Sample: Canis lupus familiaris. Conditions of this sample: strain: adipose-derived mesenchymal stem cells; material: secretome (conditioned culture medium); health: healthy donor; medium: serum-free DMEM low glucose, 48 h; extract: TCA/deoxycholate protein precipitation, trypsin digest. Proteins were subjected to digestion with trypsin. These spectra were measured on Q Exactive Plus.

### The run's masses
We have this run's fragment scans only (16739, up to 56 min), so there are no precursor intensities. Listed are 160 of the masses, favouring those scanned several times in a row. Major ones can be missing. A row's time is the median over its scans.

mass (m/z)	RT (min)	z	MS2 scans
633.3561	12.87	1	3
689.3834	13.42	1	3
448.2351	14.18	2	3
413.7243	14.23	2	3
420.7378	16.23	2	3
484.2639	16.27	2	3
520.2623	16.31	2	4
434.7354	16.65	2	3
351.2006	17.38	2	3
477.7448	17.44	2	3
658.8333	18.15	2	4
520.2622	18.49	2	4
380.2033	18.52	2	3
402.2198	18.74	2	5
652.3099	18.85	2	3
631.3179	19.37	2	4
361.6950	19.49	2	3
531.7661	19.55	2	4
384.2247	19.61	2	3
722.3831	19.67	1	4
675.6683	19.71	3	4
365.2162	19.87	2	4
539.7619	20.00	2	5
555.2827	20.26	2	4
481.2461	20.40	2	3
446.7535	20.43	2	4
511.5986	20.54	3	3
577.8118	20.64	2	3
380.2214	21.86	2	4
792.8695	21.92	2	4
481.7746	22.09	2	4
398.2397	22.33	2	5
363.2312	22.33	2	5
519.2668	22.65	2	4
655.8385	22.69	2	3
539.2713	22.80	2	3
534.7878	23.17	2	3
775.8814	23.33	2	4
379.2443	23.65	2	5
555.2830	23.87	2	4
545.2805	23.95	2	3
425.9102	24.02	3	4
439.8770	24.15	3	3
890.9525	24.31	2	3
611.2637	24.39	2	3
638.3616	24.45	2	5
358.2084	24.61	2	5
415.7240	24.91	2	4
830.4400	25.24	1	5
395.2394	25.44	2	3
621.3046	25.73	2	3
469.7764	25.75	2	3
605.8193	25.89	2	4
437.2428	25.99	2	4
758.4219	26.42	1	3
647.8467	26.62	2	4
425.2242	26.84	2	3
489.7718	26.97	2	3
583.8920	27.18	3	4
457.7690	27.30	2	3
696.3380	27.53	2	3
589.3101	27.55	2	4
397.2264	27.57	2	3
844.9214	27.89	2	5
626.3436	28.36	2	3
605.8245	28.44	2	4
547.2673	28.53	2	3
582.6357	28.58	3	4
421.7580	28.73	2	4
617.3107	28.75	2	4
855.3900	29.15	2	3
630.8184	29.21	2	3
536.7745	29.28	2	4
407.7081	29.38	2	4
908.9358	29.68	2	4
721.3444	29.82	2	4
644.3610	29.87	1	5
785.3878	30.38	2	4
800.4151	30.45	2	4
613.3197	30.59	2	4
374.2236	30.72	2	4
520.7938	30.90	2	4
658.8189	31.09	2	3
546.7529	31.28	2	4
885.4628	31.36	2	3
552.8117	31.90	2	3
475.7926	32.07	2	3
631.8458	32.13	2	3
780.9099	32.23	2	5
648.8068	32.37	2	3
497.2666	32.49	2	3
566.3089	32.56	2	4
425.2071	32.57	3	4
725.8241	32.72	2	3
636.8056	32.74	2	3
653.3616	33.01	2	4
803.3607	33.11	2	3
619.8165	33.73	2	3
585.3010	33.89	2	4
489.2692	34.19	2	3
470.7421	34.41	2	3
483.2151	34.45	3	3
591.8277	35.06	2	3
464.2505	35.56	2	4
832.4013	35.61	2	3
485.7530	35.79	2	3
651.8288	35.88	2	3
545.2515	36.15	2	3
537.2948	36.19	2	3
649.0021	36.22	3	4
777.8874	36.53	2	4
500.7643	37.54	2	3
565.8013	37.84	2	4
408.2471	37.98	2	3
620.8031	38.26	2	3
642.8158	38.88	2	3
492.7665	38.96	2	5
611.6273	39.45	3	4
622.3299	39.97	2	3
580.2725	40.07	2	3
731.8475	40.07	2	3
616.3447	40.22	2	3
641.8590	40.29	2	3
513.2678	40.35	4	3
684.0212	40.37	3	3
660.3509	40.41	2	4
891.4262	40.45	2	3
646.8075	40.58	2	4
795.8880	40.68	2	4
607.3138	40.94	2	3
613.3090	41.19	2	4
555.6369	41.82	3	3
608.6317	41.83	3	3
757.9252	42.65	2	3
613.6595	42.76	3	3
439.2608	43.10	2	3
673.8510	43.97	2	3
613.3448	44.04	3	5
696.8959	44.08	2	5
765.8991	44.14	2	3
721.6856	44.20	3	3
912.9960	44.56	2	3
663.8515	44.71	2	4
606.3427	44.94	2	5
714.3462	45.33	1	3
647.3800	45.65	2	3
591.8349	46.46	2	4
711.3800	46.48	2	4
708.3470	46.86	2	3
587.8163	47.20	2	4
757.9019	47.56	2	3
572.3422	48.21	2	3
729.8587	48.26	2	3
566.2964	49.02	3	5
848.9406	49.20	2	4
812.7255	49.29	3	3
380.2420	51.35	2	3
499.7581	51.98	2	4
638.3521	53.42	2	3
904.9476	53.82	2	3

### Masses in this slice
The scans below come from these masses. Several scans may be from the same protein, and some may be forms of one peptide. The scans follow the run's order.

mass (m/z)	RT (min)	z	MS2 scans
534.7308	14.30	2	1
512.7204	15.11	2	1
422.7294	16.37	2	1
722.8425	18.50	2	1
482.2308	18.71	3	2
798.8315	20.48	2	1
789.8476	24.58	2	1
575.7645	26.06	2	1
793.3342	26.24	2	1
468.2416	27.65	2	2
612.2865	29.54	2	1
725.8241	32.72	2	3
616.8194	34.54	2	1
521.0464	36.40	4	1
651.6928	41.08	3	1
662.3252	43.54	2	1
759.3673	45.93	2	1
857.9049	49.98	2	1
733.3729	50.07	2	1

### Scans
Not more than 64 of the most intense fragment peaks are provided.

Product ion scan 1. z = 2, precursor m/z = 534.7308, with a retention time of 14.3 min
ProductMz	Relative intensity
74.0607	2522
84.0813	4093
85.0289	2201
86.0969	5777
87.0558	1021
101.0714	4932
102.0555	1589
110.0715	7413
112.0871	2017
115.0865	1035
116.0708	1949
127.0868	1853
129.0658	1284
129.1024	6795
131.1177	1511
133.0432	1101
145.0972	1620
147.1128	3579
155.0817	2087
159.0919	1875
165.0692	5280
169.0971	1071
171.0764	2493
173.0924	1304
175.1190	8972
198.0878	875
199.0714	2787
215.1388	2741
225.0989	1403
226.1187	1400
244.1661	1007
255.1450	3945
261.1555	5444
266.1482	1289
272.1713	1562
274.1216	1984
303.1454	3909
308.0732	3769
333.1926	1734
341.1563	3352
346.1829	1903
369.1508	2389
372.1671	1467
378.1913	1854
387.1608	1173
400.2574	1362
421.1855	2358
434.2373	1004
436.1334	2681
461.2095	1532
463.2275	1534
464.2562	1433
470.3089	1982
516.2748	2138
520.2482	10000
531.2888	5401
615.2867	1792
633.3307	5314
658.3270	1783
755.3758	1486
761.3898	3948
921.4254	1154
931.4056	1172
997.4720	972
ID: M[+15.9949]C[+57.0215]QIGSSNR
Estimated confidence: 99%
Not ruled out: none
Marked peaks: 520.2482 is y5, 175.1190 is y1, 86.0969 is immonium L/I, 633.3307 is y6, 101.0714 is immonium Q, 761.3898 is y7, 308.0732 is b2, 436.1334 is b3, 112.0871 is immonium R-NH3, 463.2275 is y4, 461.2095 is y8^2, 921.4254 is y8, 133.0432 is immonium C(cam), 87.0558 is immonium N

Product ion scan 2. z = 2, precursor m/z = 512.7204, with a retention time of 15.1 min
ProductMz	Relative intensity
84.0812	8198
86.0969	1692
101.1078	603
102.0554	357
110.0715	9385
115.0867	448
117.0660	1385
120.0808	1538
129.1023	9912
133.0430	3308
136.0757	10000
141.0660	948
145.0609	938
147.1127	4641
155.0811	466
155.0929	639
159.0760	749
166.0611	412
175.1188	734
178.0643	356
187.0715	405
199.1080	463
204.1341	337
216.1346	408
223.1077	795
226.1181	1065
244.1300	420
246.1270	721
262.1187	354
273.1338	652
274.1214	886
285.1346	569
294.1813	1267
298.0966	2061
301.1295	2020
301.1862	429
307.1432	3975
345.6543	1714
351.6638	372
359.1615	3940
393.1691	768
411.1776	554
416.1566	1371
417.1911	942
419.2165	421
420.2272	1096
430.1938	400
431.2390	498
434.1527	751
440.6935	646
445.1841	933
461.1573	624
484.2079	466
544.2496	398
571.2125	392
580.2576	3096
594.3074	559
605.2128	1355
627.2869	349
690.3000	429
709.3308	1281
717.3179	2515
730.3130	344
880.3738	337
ID: GSYHC[+57.0215]LC[+57.0215]K
Estimated confidence: 99%
Not ruled out: none
Marked peaks: 136.0757 is immonium Y, 129.1023 is y1-H2O, 110.0715 is immonium H, 84.0812 is immonium K-NH3, 147.1127 is y1, 307.1432 is y2, 359.1615 is y5^2, 133.0430 is immonium C(cam), 580.2576 is y4, 717.3179 is y5, 298.0966 is int HC[+57.0215], 301.1295 is int YH, 86.0969 is immonium L/I, 117.0660 is a2, 605.2128 is b5, 420.2272 is y3, 417.1911 is a4, 145.0609 is b2, 445.1841 is b4, 274.1214 is int C[+57.0215]L, 434.1527 is int C[+57.0215]LC[+57.0215], 246.1270 is int C[+57.0215]L-CO, 273.1338 is int YH-CO, 440.6935 is y6^2, 461.1573 is int YHC[+57.0215], 101.1078 is immonium K, 411.1776 is int HC[+57.0215]L, 484.2079 is y7^2, 571.2125 is int HC[+57.0215]LC[+57.0215], 880.3738 is y6
Further peaks fit a co-eluting peptide: ADKDYHFK (2+, m/z 512.25): 187.0715 is b2, 294.1813 is y2, 430.1938 is b4, 431.2390 is y3, 594.3074 is y4, 709.3308 is y5, 730.3130 is b6

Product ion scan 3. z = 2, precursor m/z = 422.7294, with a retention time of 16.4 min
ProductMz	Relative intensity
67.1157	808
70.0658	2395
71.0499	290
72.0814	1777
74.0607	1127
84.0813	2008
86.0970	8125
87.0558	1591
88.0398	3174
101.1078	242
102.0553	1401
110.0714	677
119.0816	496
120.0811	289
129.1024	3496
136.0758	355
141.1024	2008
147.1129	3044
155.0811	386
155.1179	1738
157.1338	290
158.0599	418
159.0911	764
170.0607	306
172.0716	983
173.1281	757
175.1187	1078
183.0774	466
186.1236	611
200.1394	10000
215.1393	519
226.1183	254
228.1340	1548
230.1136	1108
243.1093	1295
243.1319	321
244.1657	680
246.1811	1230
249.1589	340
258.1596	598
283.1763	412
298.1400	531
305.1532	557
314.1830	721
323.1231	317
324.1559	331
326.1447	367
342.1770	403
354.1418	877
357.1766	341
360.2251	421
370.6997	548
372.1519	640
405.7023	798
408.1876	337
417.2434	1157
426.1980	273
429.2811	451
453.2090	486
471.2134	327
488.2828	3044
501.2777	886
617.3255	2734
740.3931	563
ID: NLEAGNVK
Estimated confidence: 99%
Not ruled out: none
Marked peaks: 200.1394 is a2, 86.0970 is immonium L/I, 129.1024 is y1-H2O, 147.1129 is y1, 488.2828 is y5, 617.3255 is y6, 84.0813 is immonium K-NH3, 72.0814 is immonium V, 87.0558 is a1, 228.1340 is b2, 102.0553 is immonium E, 243.1093 is int AGN, 246.1811 is y2, 417.2434 is y4, 172.0716 is int GN, 372.1519 is int EAGN, 215.1393 is int LE-CO, 360.2251 is y3, 342.1770 is int AGNV, 357.1766 is b3, 243.1319 is int LE, 101.1078 is immonium K

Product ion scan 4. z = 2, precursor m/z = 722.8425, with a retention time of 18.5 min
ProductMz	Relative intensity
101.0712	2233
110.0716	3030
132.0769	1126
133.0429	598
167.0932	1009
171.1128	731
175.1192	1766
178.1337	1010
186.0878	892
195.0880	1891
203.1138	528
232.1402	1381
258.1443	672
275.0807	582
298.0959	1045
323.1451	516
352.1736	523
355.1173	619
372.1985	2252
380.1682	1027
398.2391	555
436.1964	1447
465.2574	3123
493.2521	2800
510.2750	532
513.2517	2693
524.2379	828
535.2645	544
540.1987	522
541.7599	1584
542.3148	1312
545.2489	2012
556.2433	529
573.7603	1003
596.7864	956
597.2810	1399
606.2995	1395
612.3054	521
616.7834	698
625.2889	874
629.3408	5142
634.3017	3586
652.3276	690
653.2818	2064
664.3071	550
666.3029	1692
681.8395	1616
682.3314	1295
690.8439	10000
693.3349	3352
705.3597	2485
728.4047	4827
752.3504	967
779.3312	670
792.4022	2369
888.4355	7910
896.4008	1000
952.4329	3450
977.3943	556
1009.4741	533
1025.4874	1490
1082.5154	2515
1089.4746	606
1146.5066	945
ID: IGQGHC[+57.0215]VSGIGM[+15.9949]GR
Estimated confidence: 99%
Not ruled out: none
Marked peaks: 690.8439 is p-CH4SO^2, 888.4355 is y9-CH4SO, 728.4047 is y8-CH4SO, 634.3017 is y13-CH4SO^2, 952.4329 is y9, 693.3349 is y7, 465.2574 is a5, 110.0716 is immonium H, 493.2521 is b5, 513.2517 is y10-CH4SO^2, 1082.5154 is y11-CH4SO, 792.4022 is y8, 372.1985 is y4-CH4SO, 101.0712 is immonium Q, 653.2818 is b6, 545.2489 is y10^2, 175.1192 is y1, 666.3029 is y13^2, 541.7599 is y11-CH4SO^2, 1025.4874 is y10-CH4SO, 436.1964 is y4, 606.2995 is y6, 232.1402 is y2, 380.1682 is int GQGH, 573.7603 is y11^2, 896.4008 is b9, 752.3504 is b7, 1146.5066 is y11, 625.2889 is a6, 171.1128 is b2, 258.1443 is int SGI, 355.1173 is int GHC[+57.0215], 133.0429 is immonium C(cam), 323.1451 is int QGH

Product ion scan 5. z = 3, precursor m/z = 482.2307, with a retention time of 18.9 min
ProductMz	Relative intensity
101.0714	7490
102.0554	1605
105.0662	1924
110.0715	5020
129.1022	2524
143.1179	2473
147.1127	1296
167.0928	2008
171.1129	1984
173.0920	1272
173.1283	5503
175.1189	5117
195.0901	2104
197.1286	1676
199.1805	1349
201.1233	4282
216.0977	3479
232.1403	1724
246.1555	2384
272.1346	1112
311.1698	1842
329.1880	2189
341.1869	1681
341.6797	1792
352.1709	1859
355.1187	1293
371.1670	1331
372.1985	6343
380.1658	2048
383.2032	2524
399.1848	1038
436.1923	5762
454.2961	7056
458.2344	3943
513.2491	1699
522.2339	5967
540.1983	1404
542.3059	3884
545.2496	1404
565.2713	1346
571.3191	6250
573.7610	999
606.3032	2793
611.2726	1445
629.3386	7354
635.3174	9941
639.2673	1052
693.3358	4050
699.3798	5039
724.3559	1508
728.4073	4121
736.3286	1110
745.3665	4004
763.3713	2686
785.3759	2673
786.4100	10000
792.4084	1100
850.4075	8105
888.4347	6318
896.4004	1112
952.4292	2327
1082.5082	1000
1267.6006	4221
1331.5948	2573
The same neutral mass as scan 4, at another charge and at about the same time. The peaks in common include that scan's y1, y2, y6, y7, y8, y9, y10^2 and y11^2.
ID: IGQGHC[+57.0215]VSGIGM[+15.9949]GR
Estimated confidence: 99%
Not ruled out: none
Marked peaks: 101.0714 is immonium Q, 629.3386 is y7-CH4SO, 372.1985 is y4-CH4SO, 888.4347 is y9-CH4SO, 175.1189 is y1, 110.0715 is immonium H, 1267.6006 is y13-CH4SO, 728.4073 is y8-CH4SO, 693.3358 is y7, 542.3059 is y6-CH4SO, 606.3032 is y6, 1331.5948 is y13, 143.1179 is a2, 952.4292 is y9, 171.1129 is b2, 232.1403 is y2, 513.2491 is y10-CH4SO^2, 545.2496 is y10^2, 896.4004 is b9, 792.4084 is y8, 573.7610 is y11^2

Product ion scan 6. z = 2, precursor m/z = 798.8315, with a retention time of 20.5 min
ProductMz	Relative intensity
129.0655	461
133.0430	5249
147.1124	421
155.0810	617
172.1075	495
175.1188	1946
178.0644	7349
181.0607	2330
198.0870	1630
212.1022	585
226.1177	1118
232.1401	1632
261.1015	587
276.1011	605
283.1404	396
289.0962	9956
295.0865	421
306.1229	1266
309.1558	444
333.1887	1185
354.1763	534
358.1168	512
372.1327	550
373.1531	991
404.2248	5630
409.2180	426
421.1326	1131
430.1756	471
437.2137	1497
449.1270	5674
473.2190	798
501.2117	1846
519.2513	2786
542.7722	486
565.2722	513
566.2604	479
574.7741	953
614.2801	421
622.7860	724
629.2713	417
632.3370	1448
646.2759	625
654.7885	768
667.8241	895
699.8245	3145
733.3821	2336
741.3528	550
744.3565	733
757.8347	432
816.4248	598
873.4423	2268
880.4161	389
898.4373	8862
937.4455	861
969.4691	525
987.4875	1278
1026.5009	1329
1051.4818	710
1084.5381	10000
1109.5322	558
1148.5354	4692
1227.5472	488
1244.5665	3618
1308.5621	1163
ID: C[+57.0215]QC[+57.0215]PNGM[+15.9949]TLDATGR
Estimated confidence: 99%
Not ruled out: none
Marked peaks: 1084.5381 is y11-CH4SO, 289.0962 is b2, 449.1270 is b3, 404.2248 is y4, 133.0430 is a1, 1148.5354 is y11, 1244.5665 is y12-CH4SO, 519.2513 is y5, 733.3821 is y7, 873.4423 is y9-CH4SO, 175.1188 is y1, 232.1401 is y2, 632.3370 is y6, 987.4875 is y10-CH4SO, 333.1887 is y3, 1308.5621 is y12, 421.1326 is a3, 574.7741 is y11^2, 937.4455 is y9, 654.7885 is y12^2, 622.7860 is y12-CH4SO^2, 1051.4818 is y10, 646.2759 is y12-NH3^2, 816.4248 is y8-CH4SO, 261.1015 is a2, 212.1022 is int PN, 372.1327 is int C[+57.0215]PN, 542.7722 is y11-CH4SO^2, 566.2604 is y11-NH3^2, 880.4161 is y8

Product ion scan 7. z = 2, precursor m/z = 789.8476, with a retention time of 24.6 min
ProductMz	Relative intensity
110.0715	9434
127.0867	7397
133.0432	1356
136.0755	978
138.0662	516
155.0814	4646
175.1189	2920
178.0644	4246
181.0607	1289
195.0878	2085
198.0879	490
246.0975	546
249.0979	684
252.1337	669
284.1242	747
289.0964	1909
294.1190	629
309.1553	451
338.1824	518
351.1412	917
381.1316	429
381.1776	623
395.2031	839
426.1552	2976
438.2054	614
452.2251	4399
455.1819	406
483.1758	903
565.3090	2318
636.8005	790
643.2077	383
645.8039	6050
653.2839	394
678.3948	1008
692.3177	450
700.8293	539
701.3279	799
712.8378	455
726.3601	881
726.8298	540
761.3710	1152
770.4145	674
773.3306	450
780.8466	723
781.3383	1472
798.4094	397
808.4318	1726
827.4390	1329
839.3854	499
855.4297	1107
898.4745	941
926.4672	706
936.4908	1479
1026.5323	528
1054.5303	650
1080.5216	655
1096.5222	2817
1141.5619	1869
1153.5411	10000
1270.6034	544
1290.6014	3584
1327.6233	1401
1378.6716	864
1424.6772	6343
ID: unidentified

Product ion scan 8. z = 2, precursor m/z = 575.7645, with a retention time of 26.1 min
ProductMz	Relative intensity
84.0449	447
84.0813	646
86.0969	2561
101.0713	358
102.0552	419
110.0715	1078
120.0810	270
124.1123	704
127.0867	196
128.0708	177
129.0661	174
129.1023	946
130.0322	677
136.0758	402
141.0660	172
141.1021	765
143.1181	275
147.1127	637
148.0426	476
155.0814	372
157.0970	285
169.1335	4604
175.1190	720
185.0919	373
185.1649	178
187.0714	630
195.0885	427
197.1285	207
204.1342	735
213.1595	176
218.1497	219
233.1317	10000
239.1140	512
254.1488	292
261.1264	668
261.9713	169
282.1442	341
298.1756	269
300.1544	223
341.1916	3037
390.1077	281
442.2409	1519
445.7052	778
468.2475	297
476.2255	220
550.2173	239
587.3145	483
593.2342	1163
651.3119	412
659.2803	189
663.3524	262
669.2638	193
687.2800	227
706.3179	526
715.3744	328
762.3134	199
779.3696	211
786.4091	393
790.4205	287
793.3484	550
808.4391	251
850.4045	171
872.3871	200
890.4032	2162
ID: M[+15.9949]IPSLC[+47.9847]THGK
Estimated confidence: 90%
Not ruled out: none
Marked peaks: 233.1317 is a2, 341.1916 is y3, 86.0969 is immonium L/I, 890.4032 is y8, 442.2409 is y4, 593.2342 is y5, 110.0715 is immonium H, 129.1023 is y1-H2O, 445.7052 is y8^2, 204.1342 is y2, 261.1264 is b2, 84.0813 is immonium K-NH3, 147.1127 is y1, 793.3484 is y7, 706.3179 is y6, 239.1140 is int TH, 195.0885 is int HG, 185.0919 is int PS, 157.0970 is int PS-CO, 390.1077 is int C[+47.9847]TH, 298.1756 is int IPS, 550.2173 is int PSLC[+47.9847]T, 687.2800 is int PSLC[+47.9847]TH, 197.1285 is b2-CH4SO, 872.3871 is y8-H2O

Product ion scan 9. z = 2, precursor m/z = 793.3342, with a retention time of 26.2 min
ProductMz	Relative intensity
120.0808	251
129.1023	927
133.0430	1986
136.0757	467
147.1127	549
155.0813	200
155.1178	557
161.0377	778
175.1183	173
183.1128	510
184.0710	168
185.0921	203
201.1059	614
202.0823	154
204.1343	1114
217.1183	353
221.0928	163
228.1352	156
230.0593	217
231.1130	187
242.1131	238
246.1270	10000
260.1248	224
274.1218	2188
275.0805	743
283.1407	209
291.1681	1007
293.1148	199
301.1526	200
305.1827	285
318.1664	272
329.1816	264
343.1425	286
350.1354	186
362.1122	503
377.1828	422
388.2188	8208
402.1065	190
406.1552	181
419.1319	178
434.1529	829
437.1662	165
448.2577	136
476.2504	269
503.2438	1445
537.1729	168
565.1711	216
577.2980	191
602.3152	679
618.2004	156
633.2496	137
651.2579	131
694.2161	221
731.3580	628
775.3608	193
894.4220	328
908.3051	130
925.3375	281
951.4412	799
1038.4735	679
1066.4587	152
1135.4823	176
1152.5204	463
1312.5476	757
ID: C[+57.0215]IC[+57.0215]NSGYEVDPSGK
Estimated confidence: 99%
Not ruled out: none
Marked peaks: 246.1270 is a2, 388.2188 is y4, 274.1218 is b2, 133.0430 is a1, 503.2438 is y5, 204.1343 is y2, 291.1681 is y3, 129.1023 is y1-H2O, 434.1529 is b3, 951.4412 is y9, 1312.5476 is y12, 275.0805 is int C[+57.0215]N, 602.3152 is y6, 1038.4735 is y10, 731.3580 is y7, 147.1127 is y1, 362.1122 is int C[+57.0215]NS, 136.0757 is immonium Y, 1152.5204 is y11, 894.4220 is y8, 242.1131 is int PSG, 185.0921 is int PS, 293.1148 is int YE, 350.1354 is int GYE, 406.1552 is a3, 419.1319 is int C[+57.0215]NSG, 1135.4823 is y11-NH3, 184.0710 is int NS-H2O, 437.1662 is int SGYE, 221.0928 is int GY, 618.2004 is b5-NH3, 202.0823 is int NS

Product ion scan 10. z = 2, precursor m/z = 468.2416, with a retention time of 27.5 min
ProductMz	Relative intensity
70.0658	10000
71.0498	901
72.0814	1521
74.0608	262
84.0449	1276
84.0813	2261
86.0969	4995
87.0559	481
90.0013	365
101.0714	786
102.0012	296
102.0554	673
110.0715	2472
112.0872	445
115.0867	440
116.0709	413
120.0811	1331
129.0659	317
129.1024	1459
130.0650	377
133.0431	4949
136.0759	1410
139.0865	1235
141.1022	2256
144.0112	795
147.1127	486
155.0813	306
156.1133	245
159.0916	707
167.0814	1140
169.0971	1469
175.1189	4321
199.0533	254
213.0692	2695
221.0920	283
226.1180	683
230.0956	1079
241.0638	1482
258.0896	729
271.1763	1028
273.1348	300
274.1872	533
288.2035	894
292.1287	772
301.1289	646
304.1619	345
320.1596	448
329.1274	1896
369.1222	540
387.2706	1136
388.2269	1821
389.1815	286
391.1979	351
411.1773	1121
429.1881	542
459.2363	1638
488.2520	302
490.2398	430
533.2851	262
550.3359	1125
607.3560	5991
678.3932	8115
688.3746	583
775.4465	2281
ID: C[+57.0215]PAGYVLR
Estimated confidence: 99%
Not ruled out: none
Marked peaks: 70.0658 is immonium P, 678.3932 is y6, 607.3560 is y5, 86.0969 is immonium L/I, 133.0431 is a1, 175.1189 is y1, 775.4465 is y7, 141.1022 is int PA-CO, 329.1274 is b3, 388.2269 is y7^2, 459.2363 is p-H2O^2, 72.0814 is immonium V, 169.0971 is int PA, 136.0759 is immonium Y, 387.2706 is y3, 550.3359 is y4, 230.0956 is a2, 271.1763 is y2-NH3, 288.2035 is y2, 101.0714 is int AG-CO, 292.1287 is int AGY, 258.0896 is b2, 226.1180 is int PAG, 320.1596 is int GYV, 112.0872 is immonium R-NH3, 391.1979 is int AGYV, 129.0659 is int AG, 488.2520 is int PAGYV, 389.1815 is int PAGY, 221.0920 is int GY

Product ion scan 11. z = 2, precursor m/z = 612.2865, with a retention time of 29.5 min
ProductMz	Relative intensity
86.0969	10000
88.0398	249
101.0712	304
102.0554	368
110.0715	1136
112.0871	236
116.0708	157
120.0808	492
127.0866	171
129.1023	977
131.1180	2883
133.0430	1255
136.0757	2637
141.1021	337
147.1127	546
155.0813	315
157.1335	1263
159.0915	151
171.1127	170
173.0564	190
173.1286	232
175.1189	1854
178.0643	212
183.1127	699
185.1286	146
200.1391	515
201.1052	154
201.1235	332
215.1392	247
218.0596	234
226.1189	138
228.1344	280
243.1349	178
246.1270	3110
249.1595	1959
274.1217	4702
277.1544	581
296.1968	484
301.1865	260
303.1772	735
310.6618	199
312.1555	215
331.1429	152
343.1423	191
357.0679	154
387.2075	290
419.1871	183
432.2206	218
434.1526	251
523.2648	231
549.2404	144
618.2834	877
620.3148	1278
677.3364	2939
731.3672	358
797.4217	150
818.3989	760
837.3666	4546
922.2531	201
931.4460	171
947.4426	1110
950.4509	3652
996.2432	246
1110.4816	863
ID: IC[+57.0215]IC[+57.0215]GPGYQR
Estimated confidence: 99%
Not ruled out: none
Marked peaks: 86.0969 is immonium L/I, 274.1217 is b2, 837.3666 is y7, 950.4509 is y8, 246.1270 is a2, 677.3364 is y6, 136.0757 is immonium Y, 175.1189 is y1, 620.3148 is y5, 133.0430 is immonium C(cam), 1110.4816 is y9, 303.1772 is y2, 155.0813 is int GP, 101.0712 is immonium Q, 387.2075 is b3, 434.1526 is int C[+57.0215]IC[+57.0215], 112.0871 is immonium R-NH3, 218.0596 is int C[+57.0215]G, 523.2648 is y4, 310.6618 is y5^2, 419.1871 is y7^2, 127.0866 is int GP-CO, 331.1429 is int IC[+57.0215]G

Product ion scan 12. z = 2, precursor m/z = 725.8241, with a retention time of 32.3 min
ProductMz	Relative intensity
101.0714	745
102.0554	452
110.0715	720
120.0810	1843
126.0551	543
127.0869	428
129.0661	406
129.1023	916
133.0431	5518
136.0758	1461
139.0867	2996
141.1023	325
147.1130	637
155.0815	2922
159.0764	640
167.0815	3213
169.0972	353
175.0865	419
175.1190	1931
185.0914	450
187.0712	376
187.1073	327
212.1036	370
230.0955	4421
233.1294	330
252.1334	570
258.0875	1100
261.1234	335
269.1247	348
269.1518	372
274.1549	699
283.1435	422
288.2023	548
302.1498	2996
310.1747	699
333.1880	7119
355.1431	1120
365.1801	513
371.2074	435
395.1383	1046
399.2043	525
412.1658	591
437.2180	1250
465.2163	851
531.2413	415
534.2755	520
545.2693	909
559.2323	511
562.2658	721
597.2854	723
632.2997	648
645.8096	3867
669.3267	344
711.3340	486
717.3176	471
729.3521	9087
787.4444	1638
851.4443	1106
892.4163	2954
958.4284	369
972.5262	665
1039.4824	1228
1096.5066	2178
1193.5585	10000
ID: C[+57.0215]PPGFYPSPDGTR
Estimated confidence: 99%
Not ruled out: none
Marked peaks: 1193.5585 is y11, 729.3521 is y7, 333.1880 is y3, 133.0431 is a1, 230.0955 is a2, 645.8096 is y12^2, 167.0815 is int PS-H2O, 302.1498 is int PGF, 892.4163 is y8, 155.0815 is int PG, 1096.5066 is y10, 175.1190 is y1, 120.0810 is immonium F, 136.0758 is immonium Y, 1039.4824 is y9, 355.1431 is b3, 258.0875 is b2, 545.2693 is y5, 465.2163 is int PGFY, 597.2854 is y11^2, 562.2658 is int PPGFY, 632.2997 is y6, 159.0764 is int GT, 412.1658 is b4, 252.1334 is int PPG, 399.2043 is int PPGF, 365.1801 is y7^2, 559.2323 is b5, 717.3176 is p-NH3^2, 185.0914 is int PS, 127.0869 is int PG-CO, 531.2413 is a5, 261.1234 is int YP, 233.1294 is int YP-CO

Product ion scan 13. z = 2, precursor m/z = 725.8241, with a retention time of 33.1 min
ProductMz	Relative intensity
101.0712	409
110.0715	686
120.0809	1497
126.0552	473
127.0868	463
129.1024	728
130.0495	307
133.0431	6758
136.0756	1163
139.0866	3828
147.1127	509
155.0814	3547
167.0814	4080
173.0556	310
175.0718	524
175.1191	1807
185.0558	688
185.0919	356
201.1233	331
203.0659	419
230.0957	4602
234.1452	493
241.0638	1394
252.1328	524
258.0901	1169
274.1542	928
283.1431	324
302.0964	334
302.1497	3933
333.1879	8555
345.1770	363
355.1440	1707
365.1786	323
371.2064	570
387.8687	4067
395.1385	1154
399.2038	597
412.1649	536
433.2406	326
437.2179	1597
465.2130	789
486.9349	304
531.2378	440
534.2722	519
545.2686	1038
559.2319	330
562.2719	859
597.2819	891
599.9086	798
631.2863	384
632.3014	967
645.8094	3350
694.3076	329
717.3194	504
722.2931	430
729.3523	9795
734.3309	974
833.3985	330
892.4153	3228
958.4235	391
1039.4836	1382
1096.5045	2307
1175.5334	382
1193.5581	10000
The same precursor as scan 12. Shared peaks include that scan's y7, y7^2, y8, y9, y10, y11, y11^2 and y12^2.
ID: C[+57.0215]PPGFYPSPDGTR
Estimated confidence: 99%
Not ruled out: none
Marked peaks: 1193.5581 is y11, 729.3523 is y7, 333.1879 is y3, 133.0431 is a1, 230.0957 is a2, 167.0814 is int PS-H2O, 302.1497 is int PGF, 155.0814 is int PG, 645.8094 is y12^2, 892.4153 is y8, 1096.5045 is y10, 175.1191 is y1, 355.1440 is b3, 120.0809 is immonium F, 1039.4836 is y9, 258.0901 is b2, 136.0756 is immonium Y, 545.2686 is y5, 632.3014 is y6, 597.2819 is y11^2, 465.2130 is int PGFY, 399.2038 is int PPGF, 412.1649 is b4, 252.1328 is int PPG, 127.0868 is int PG-CO, 531.2378 is a5, 722.2931 is b6, 185.0919 is int PS, 559.2319 is b5, 365.1786 is y7^2, 173.0556 is int DG

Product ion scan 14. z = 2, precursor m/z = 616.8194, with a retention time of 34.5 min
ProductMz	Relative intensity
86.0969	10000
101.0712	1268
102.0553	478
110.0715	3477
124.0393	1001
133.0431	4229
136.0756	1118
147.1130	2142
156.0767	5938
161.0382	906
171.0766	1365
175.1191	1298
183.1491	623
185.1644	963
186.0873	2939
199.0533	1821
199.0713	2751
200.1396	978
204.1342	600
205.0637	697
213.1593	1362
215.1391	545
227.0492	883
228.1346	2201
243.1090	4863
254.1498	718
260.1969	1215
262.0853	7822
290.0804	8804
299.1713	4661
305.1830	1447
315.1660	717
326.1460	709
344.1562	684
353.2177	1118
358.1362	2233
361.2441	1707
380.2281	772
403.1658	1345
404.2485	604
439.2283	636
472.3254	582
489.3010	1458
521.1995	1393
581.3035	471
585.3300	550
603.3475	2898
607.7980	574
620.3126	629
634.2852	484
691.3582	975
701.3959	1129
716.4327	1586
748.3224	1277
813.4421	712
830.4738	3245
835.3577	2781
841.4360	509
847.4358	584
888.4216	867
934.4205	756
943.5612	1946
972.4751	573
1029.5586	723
ID: C[+57.0215]EININGATLK
Estimated confidence: 99%
Not ruled out: none
Marked peaks: 86.0969 is immonium L/I, 290.0804 is b2, 262.0853 is a2, 243.1090 is int NGA, 133.0431 is a1, 830.4738 is y8, 603.3475 is y6, 228.1346 is int IN, 147.1130 is y1, 943.5612 is y9, 361.2441 is y3, 716.4327 is y7, 489.3010 is y5, 403.1658 is b3, 260.1969 is y2, 200.1396 is int IN-CO, 813.4421 is y8-NH3, 344.1562 is int NGAT, 585.3300 is y6-H2O, 215.1391 is int TL, 102.0553 is immonium E

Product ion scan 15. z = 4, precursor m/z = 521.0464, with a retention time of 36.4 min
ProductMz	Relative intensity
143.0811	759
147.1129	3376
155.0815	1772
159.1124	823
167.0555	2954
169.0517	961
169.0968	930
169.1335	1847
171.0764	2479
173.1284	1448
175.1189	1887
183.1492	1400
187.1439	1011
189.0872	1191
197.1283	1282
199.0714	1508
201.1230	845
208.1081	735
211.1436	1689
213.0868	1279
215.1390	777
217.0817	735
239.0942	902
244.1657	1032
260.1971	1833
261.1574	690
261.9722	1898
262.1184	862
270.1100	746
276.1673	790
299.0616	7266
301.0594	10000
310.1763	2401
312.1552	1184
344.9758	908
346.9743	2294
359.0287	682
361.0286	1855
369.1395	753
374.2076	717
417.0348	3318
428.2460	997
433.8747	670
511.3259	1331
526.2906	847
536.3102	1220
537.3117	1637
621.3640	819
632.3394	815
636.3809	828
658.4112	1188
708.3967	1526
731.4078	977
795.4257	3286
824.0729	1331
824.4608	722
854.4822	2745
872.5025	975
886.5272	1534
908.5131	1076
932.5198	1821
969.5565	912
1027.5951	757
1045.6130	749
ID: KKPVAGTYSLQISSTPLYK
Estimated confidence: 90%
Not ruled out: none
Marked peaks: 147.1129 is y1, 795.4257 is y7, 310.1763 is y2, 932.5198 is b9, 708.3967 is y6, 908.5131 is y8, 621.3640 is y5, 1027.5951 is b10-H2O, 1045.6130 is b10

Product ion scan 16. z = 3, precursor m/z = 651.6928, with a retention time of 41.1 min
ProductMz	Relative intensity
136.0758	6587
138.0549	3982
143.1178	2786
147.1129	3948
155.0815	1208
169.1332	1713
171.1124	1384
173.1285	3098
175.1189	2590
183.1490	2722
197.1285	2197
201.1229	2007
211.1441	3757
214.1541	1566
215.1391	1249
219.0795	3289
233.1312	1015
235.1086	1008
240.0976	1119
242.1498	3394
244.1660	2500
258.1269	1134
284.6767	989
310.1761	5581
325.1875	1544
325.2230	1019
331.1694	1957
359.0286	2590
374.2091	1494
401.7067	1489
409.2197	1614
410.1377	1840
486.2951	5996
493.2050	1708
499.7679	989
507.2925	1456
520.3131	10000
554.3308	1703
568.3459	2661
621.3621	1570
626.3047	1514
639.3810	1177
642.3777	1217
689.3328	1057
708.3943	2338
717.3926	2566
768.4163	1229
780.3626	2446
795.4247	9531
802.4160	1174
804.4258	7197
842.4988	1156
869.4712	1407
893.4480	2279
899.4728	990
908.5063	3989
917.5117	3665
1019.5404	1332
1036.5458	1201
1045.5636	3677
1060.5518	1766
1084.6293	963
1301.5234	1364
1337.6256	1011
Against scan 15, this peptide measures about 128.10 Da lighter. The peaks in common include scan 15's y1, y2, y5, y6, y7 and y8. Moved by the same mass: scan 15's b9 to 804.4258 (b8 here), b10 to 917.5117 (b9 here).
ID: KPVAGTYSLQISSTPLYK
Estimated confidence: 99%
Not ruled out: none
Marked peaks: 520.3131 is y4, 795.4247 is y7, 804.4258 is b8, 136.0758 is immonium Y, 310.1761 is y2, 908.5063 is y8, 147.1129 is y1, 211.1441 is int PL, 1045.5636 is b10, 917.5117 is b9, 242.1498 is int LQ, 173.1285 is int SL-CO, 143.1178 is int VA-CO, 183.1490 is int PL-CO, 717.3926 is b7, 708.3943 is y6, 197.1285 is int PV, 201.1229 is int SL, 169.1332 is int PV-CO, 554.3308 is b6, 621.3621 is y5, 214.1541 is int LQ-CO, 325.1875 is int PVAG, 374.2091 is int PLY, 171.1124 is int VA, 1019.5404 is y9-NH3, 325.2230 is b3

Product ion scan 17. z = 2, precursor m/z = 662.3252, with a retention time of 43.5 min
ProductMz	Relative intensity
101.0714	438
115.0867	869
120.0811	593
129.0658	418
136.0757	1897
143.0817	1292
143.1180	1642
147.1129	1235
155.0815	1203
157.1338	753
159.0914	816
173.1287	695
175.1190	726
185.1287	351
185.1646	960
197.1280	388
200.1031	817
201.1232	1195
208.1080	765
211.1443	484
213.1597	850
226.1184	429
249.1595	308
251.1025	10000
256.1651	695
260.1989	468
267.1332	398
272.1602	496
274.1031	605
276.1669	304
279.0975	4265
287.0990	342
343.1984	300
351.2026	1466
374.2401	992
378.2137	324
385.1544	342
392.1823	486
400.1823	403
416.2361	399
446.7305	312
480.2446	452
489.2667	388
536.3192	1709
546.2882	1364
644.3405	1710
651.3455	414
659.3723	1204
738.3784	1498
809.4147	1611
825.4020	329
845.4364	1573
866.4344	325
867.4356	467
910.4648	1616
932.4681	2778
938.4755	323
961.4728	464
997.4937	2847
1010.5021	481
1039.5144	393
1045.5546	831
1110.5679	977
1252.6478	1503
ID: DYLSGELGDNLK
Estimated confidence: 99%
Not ruled out: none
Marked peaks: 251.1025 is a2, 279.0975 is b2, 932.4681 is y9, 136.0757 is immonium Y, 845.4364 is y8, 546.2882 is y5, 147.1129 is y1, 659.3723 is y6, 201.1232 is int LS, 374.2401 is y3, 1045.5546 is y10, 173.1287 is int LS-CO, 274.1031 is int SGE, 392.1823 is b3, 260.1989 is y2, 400.1823 is int LGDN, 489.2667 is y4, 287.0990 is int GDN

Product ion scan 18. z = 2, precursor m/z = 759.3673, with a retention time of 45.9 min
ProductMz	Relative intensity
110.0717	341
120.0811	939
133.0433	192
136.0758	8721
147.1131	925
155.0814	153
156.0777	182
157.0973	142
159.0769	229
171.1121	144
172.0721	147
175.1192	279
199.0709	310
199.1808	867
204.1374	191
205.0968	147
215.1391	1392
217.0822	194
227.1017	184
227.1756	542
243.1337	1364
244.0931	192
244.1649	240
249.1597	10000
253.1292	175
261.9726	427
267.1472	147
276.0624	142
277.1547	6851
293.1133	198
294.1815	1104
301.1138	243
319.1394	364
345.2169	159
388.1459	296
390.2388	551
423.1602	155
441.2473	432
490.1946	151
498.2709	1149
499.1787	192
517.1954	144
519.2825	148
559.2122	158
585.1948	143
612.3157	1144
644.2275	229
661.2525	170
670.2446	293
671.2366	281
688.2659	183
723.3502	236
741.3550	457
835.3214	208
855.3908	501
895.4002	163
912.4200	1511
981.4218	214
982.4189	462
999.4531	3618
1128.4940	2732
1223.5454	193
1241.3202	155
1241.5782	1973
ID: YLIESGNENGFFK
Estimated confidence: 99%
Not ruled out: none
Marked peaks: 249.1597 is a2, 136.0758 is immonium Y, 277.1547 is b2, 999.4531 is y9, 1128.4940 is y10, 1241.5782 is y11, 912.4200 is y8, 215.1391 is int IE-CO, 243.1337 is int IE, 498.2709 is y4, 612.3157 is y5, 294.1815 is y2, 120.0811 is immonium F, 147.1131 is y1, 199.1808 is int LI-CO, 390.2388 is b3, 227.1756 is int LI, 982.4189 is y9-NH3, 741.3550 is y6, 441.2473 is y3, 319.1394 is int NGF, 199.0709 is int ES-H2O, 388.1459 is int ESGN, 301.1138 is int GNE, 723.3502 is y6-H2O, 217.0822 is int ES, 244.0931 is int NE, 895.4002 is y8-NH3, 519.2825 is b4, 172.0721 is int GN, 205.0968 is int GF

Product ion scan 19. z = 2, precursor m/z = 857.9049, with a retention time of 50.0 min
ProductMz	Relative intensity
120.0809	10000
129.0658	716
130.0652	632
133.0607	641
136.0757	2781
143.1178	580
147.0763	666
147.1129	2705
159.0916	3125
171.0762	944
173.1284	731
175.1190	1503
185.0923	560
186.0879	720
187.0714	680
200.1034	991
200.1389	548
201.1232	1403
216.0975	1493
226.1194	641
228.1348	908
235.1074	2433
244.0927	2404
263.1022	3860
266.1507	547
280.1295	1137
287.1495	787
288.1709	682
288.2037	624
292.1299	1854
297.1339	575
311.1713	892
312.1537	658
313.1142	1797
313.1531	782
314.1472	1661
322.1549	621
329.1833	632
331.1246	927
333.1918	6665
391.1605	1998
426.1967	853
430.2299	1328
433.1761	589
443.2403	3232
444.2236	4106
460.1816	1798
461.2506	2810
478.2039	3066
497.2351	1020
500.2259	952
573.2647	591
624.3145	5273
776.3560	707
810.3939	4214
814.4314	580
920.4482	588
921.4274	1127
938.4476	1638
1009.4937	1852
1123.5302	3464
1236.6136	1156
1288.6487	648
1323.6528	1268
ID: FDQSLNAQWYQWK at M+1
Estimated confidence: 99%
Not ruled out: none
Marked peaks: 120.0809 is immonium F, 333.1918 is y2, 624.3145 is y4, 810.3939 is y5, 444.2236 is y3-NH3, 263.1022 is b2, 1123.5302 is y8, 443.2403 is y3-H2O, 159.0916 is immonium W, 461.2506 is y3, 136.0757 is immonium Y, 147.1129 is y1, 235.1074 is a2, 244.0927 is int DQ, 391.1605 is b3, 292.1299 is int YQ, 1009.4937 is y7, 460.1816 is b4-H2O, 313.1142 is int DQS-H2O, 314.1472 is int NAQ, 938.4476 is y6, 216.0975 is int QS, 201.1232 is int SL, 1323.6528 is y10, 1236.6136 is y9, 921.4274 is y6-NH3, 200.1034 is int AQ, 500.2259 is int NAQW, 331.1246 is int DQS, 228.1348 is int LN, 311.1713 is int QSL-H2O, 173.1284 is int SL-CO, 186.0879 is int NA, 776.3560 is b7, 329.1833 is int QSL, 573.2647 is b5-H2O, 200.1389 is int LN-CO

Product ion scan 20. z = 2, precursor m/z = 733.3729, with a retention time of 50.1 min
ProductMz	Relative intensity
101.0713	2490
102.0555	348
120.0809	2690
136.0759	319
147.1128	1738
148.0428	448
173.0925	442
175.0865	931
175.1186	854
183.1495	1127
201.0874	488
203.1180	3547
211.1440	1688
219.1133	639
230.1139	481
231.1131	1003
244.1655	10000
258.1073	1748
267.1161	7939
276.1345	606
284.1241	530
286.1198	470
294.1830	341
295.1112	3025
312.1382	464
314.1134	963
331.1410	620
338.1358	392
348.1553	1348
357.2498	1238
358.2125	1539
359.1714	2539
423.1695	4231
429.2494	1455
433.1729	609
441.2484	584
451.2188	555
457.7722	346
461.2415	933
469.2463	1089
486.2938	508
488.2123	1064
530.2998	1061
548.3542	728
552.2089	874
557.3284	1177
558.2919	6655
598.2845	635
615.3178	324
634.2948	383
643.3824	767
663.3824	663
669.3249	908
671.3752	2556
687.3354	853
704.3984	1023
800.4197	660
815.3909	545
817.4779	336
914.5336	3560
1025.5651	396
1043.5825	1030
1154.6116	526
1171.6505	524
ID: M[+15.9949]FQEPLFAEIPK
Estimated confidence: 99%
Not ruled out: none
Marked peaks: 244.1655 is y2, 267.1161 is a2, 558.2919 is int PLFAE, 423.1695 is b3, 914.5336 is y8, 295.1112 is b2, 120.0809 is immonium F, 671.3752 is int PLFAEI, 359.1714 is b3-CH4SO, 101.0713 is immonium Q, 258.1073 is int QE, 147.1128 is y1, 211.1440 is int PL, 358.2125 is int PLF, 429.2494 is int PLFA, 348.1553 is int FAE, 357.2498 is y3, 557.3284 is y5, 183.1495 is int PL-CO, 488.2123 is b4-CH4SO, 1043.5825 is y9, 704.3984 is y6, 231.1131 is b2-CH4SO, 461.2415 is int LFAE, 552.2089 is b4, 219.1133 is int FA, 276.1345 is int FQ, 1154.6116 is y10-NH3, 486.2938 is y4, 201.0874 is int AE, 230.1139 is int QE-CO, 173.0925 is int AE-CO, 1025.5651 is y9-H2O, 102.0555 is immonium E, 457.7722 is y8^2, 817.4779 is y7

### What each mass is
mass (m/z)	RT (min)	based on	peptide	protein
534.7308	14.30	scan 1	M[+15.9949]C[+57.0215]QIGSSNR	FBN1
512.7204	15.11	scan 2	GSYHC[+57.0215]LC[+57.0215]K	FBN1
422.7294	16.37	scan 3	NLEAGNVK	FBN1
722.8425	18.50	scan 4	IGQGHC[+57.0215]VSGIGM[+15.9949]GR	FBN1
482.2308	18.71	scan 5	IGQGHC[+57.0215]VSGIGM[+15.9949]GR	FBN1
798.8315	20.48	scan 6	C[+57.0215]QC[+57.0215]PNGM[+15.9949]TLDATGR	FBN1
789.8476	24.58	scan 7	unknown	-
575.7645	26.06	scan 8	M[+15.9949]IPSLC[+47.9847]THGK	FBN1
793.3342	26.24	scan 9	C[+57.0215]IC[+57.0215]NSGYEVDPSGK	FBN1
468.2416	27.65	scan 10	C[+57.0215]PAGYVLR	FBN1
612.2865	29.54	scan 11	IC[+57.0215]IC[+57.0215]GPGYQR	FBN1
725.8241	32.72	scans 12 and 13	C[+57.0215]PPGFYPSPDGTR	FBN1
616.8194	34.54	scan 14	C[+57.0215]EININGATLK	FBN1
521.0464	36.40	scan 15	KKPVAGTYSLQISSTPLYK	FBN1
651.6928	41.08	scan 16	KPVAGTYSLQISSTPLYK	FBN1
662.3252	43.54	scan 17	DYLSGELGDNLK	FBN1
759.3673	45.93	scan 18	YLIESGNENGFFK	FBN1
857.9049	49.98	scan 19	FDQSLNAQWYQWK at M+1	CTSL
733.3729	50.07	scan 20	M[+15.9949]FQEPLFAEIPK	CTSL

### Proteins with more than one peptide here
- Scans 1, 2, 3, 4, 5, 6, 8, 9, 10, 11, 12, 13, 14, 15, 16, 17 and 18: 15 peptides of Fibrillin-1 (FBN1, A0A8C0T391). These scans cover residues 28-35, 315-327, 748-761, 862-872, 935-948, 1034-1043, 2232-2239, 2273-2282, 2347-2355, 2423-2430, 2681-2694, 2793-2805, 2820-2838 and 2852-2863 of its 2871 residues.
- Scans 19 and 20: 2 peptides of Procathepsin L (CTSL, Q9GL24). These scans cover residues 21-33 and 105-116 of its 333 residues.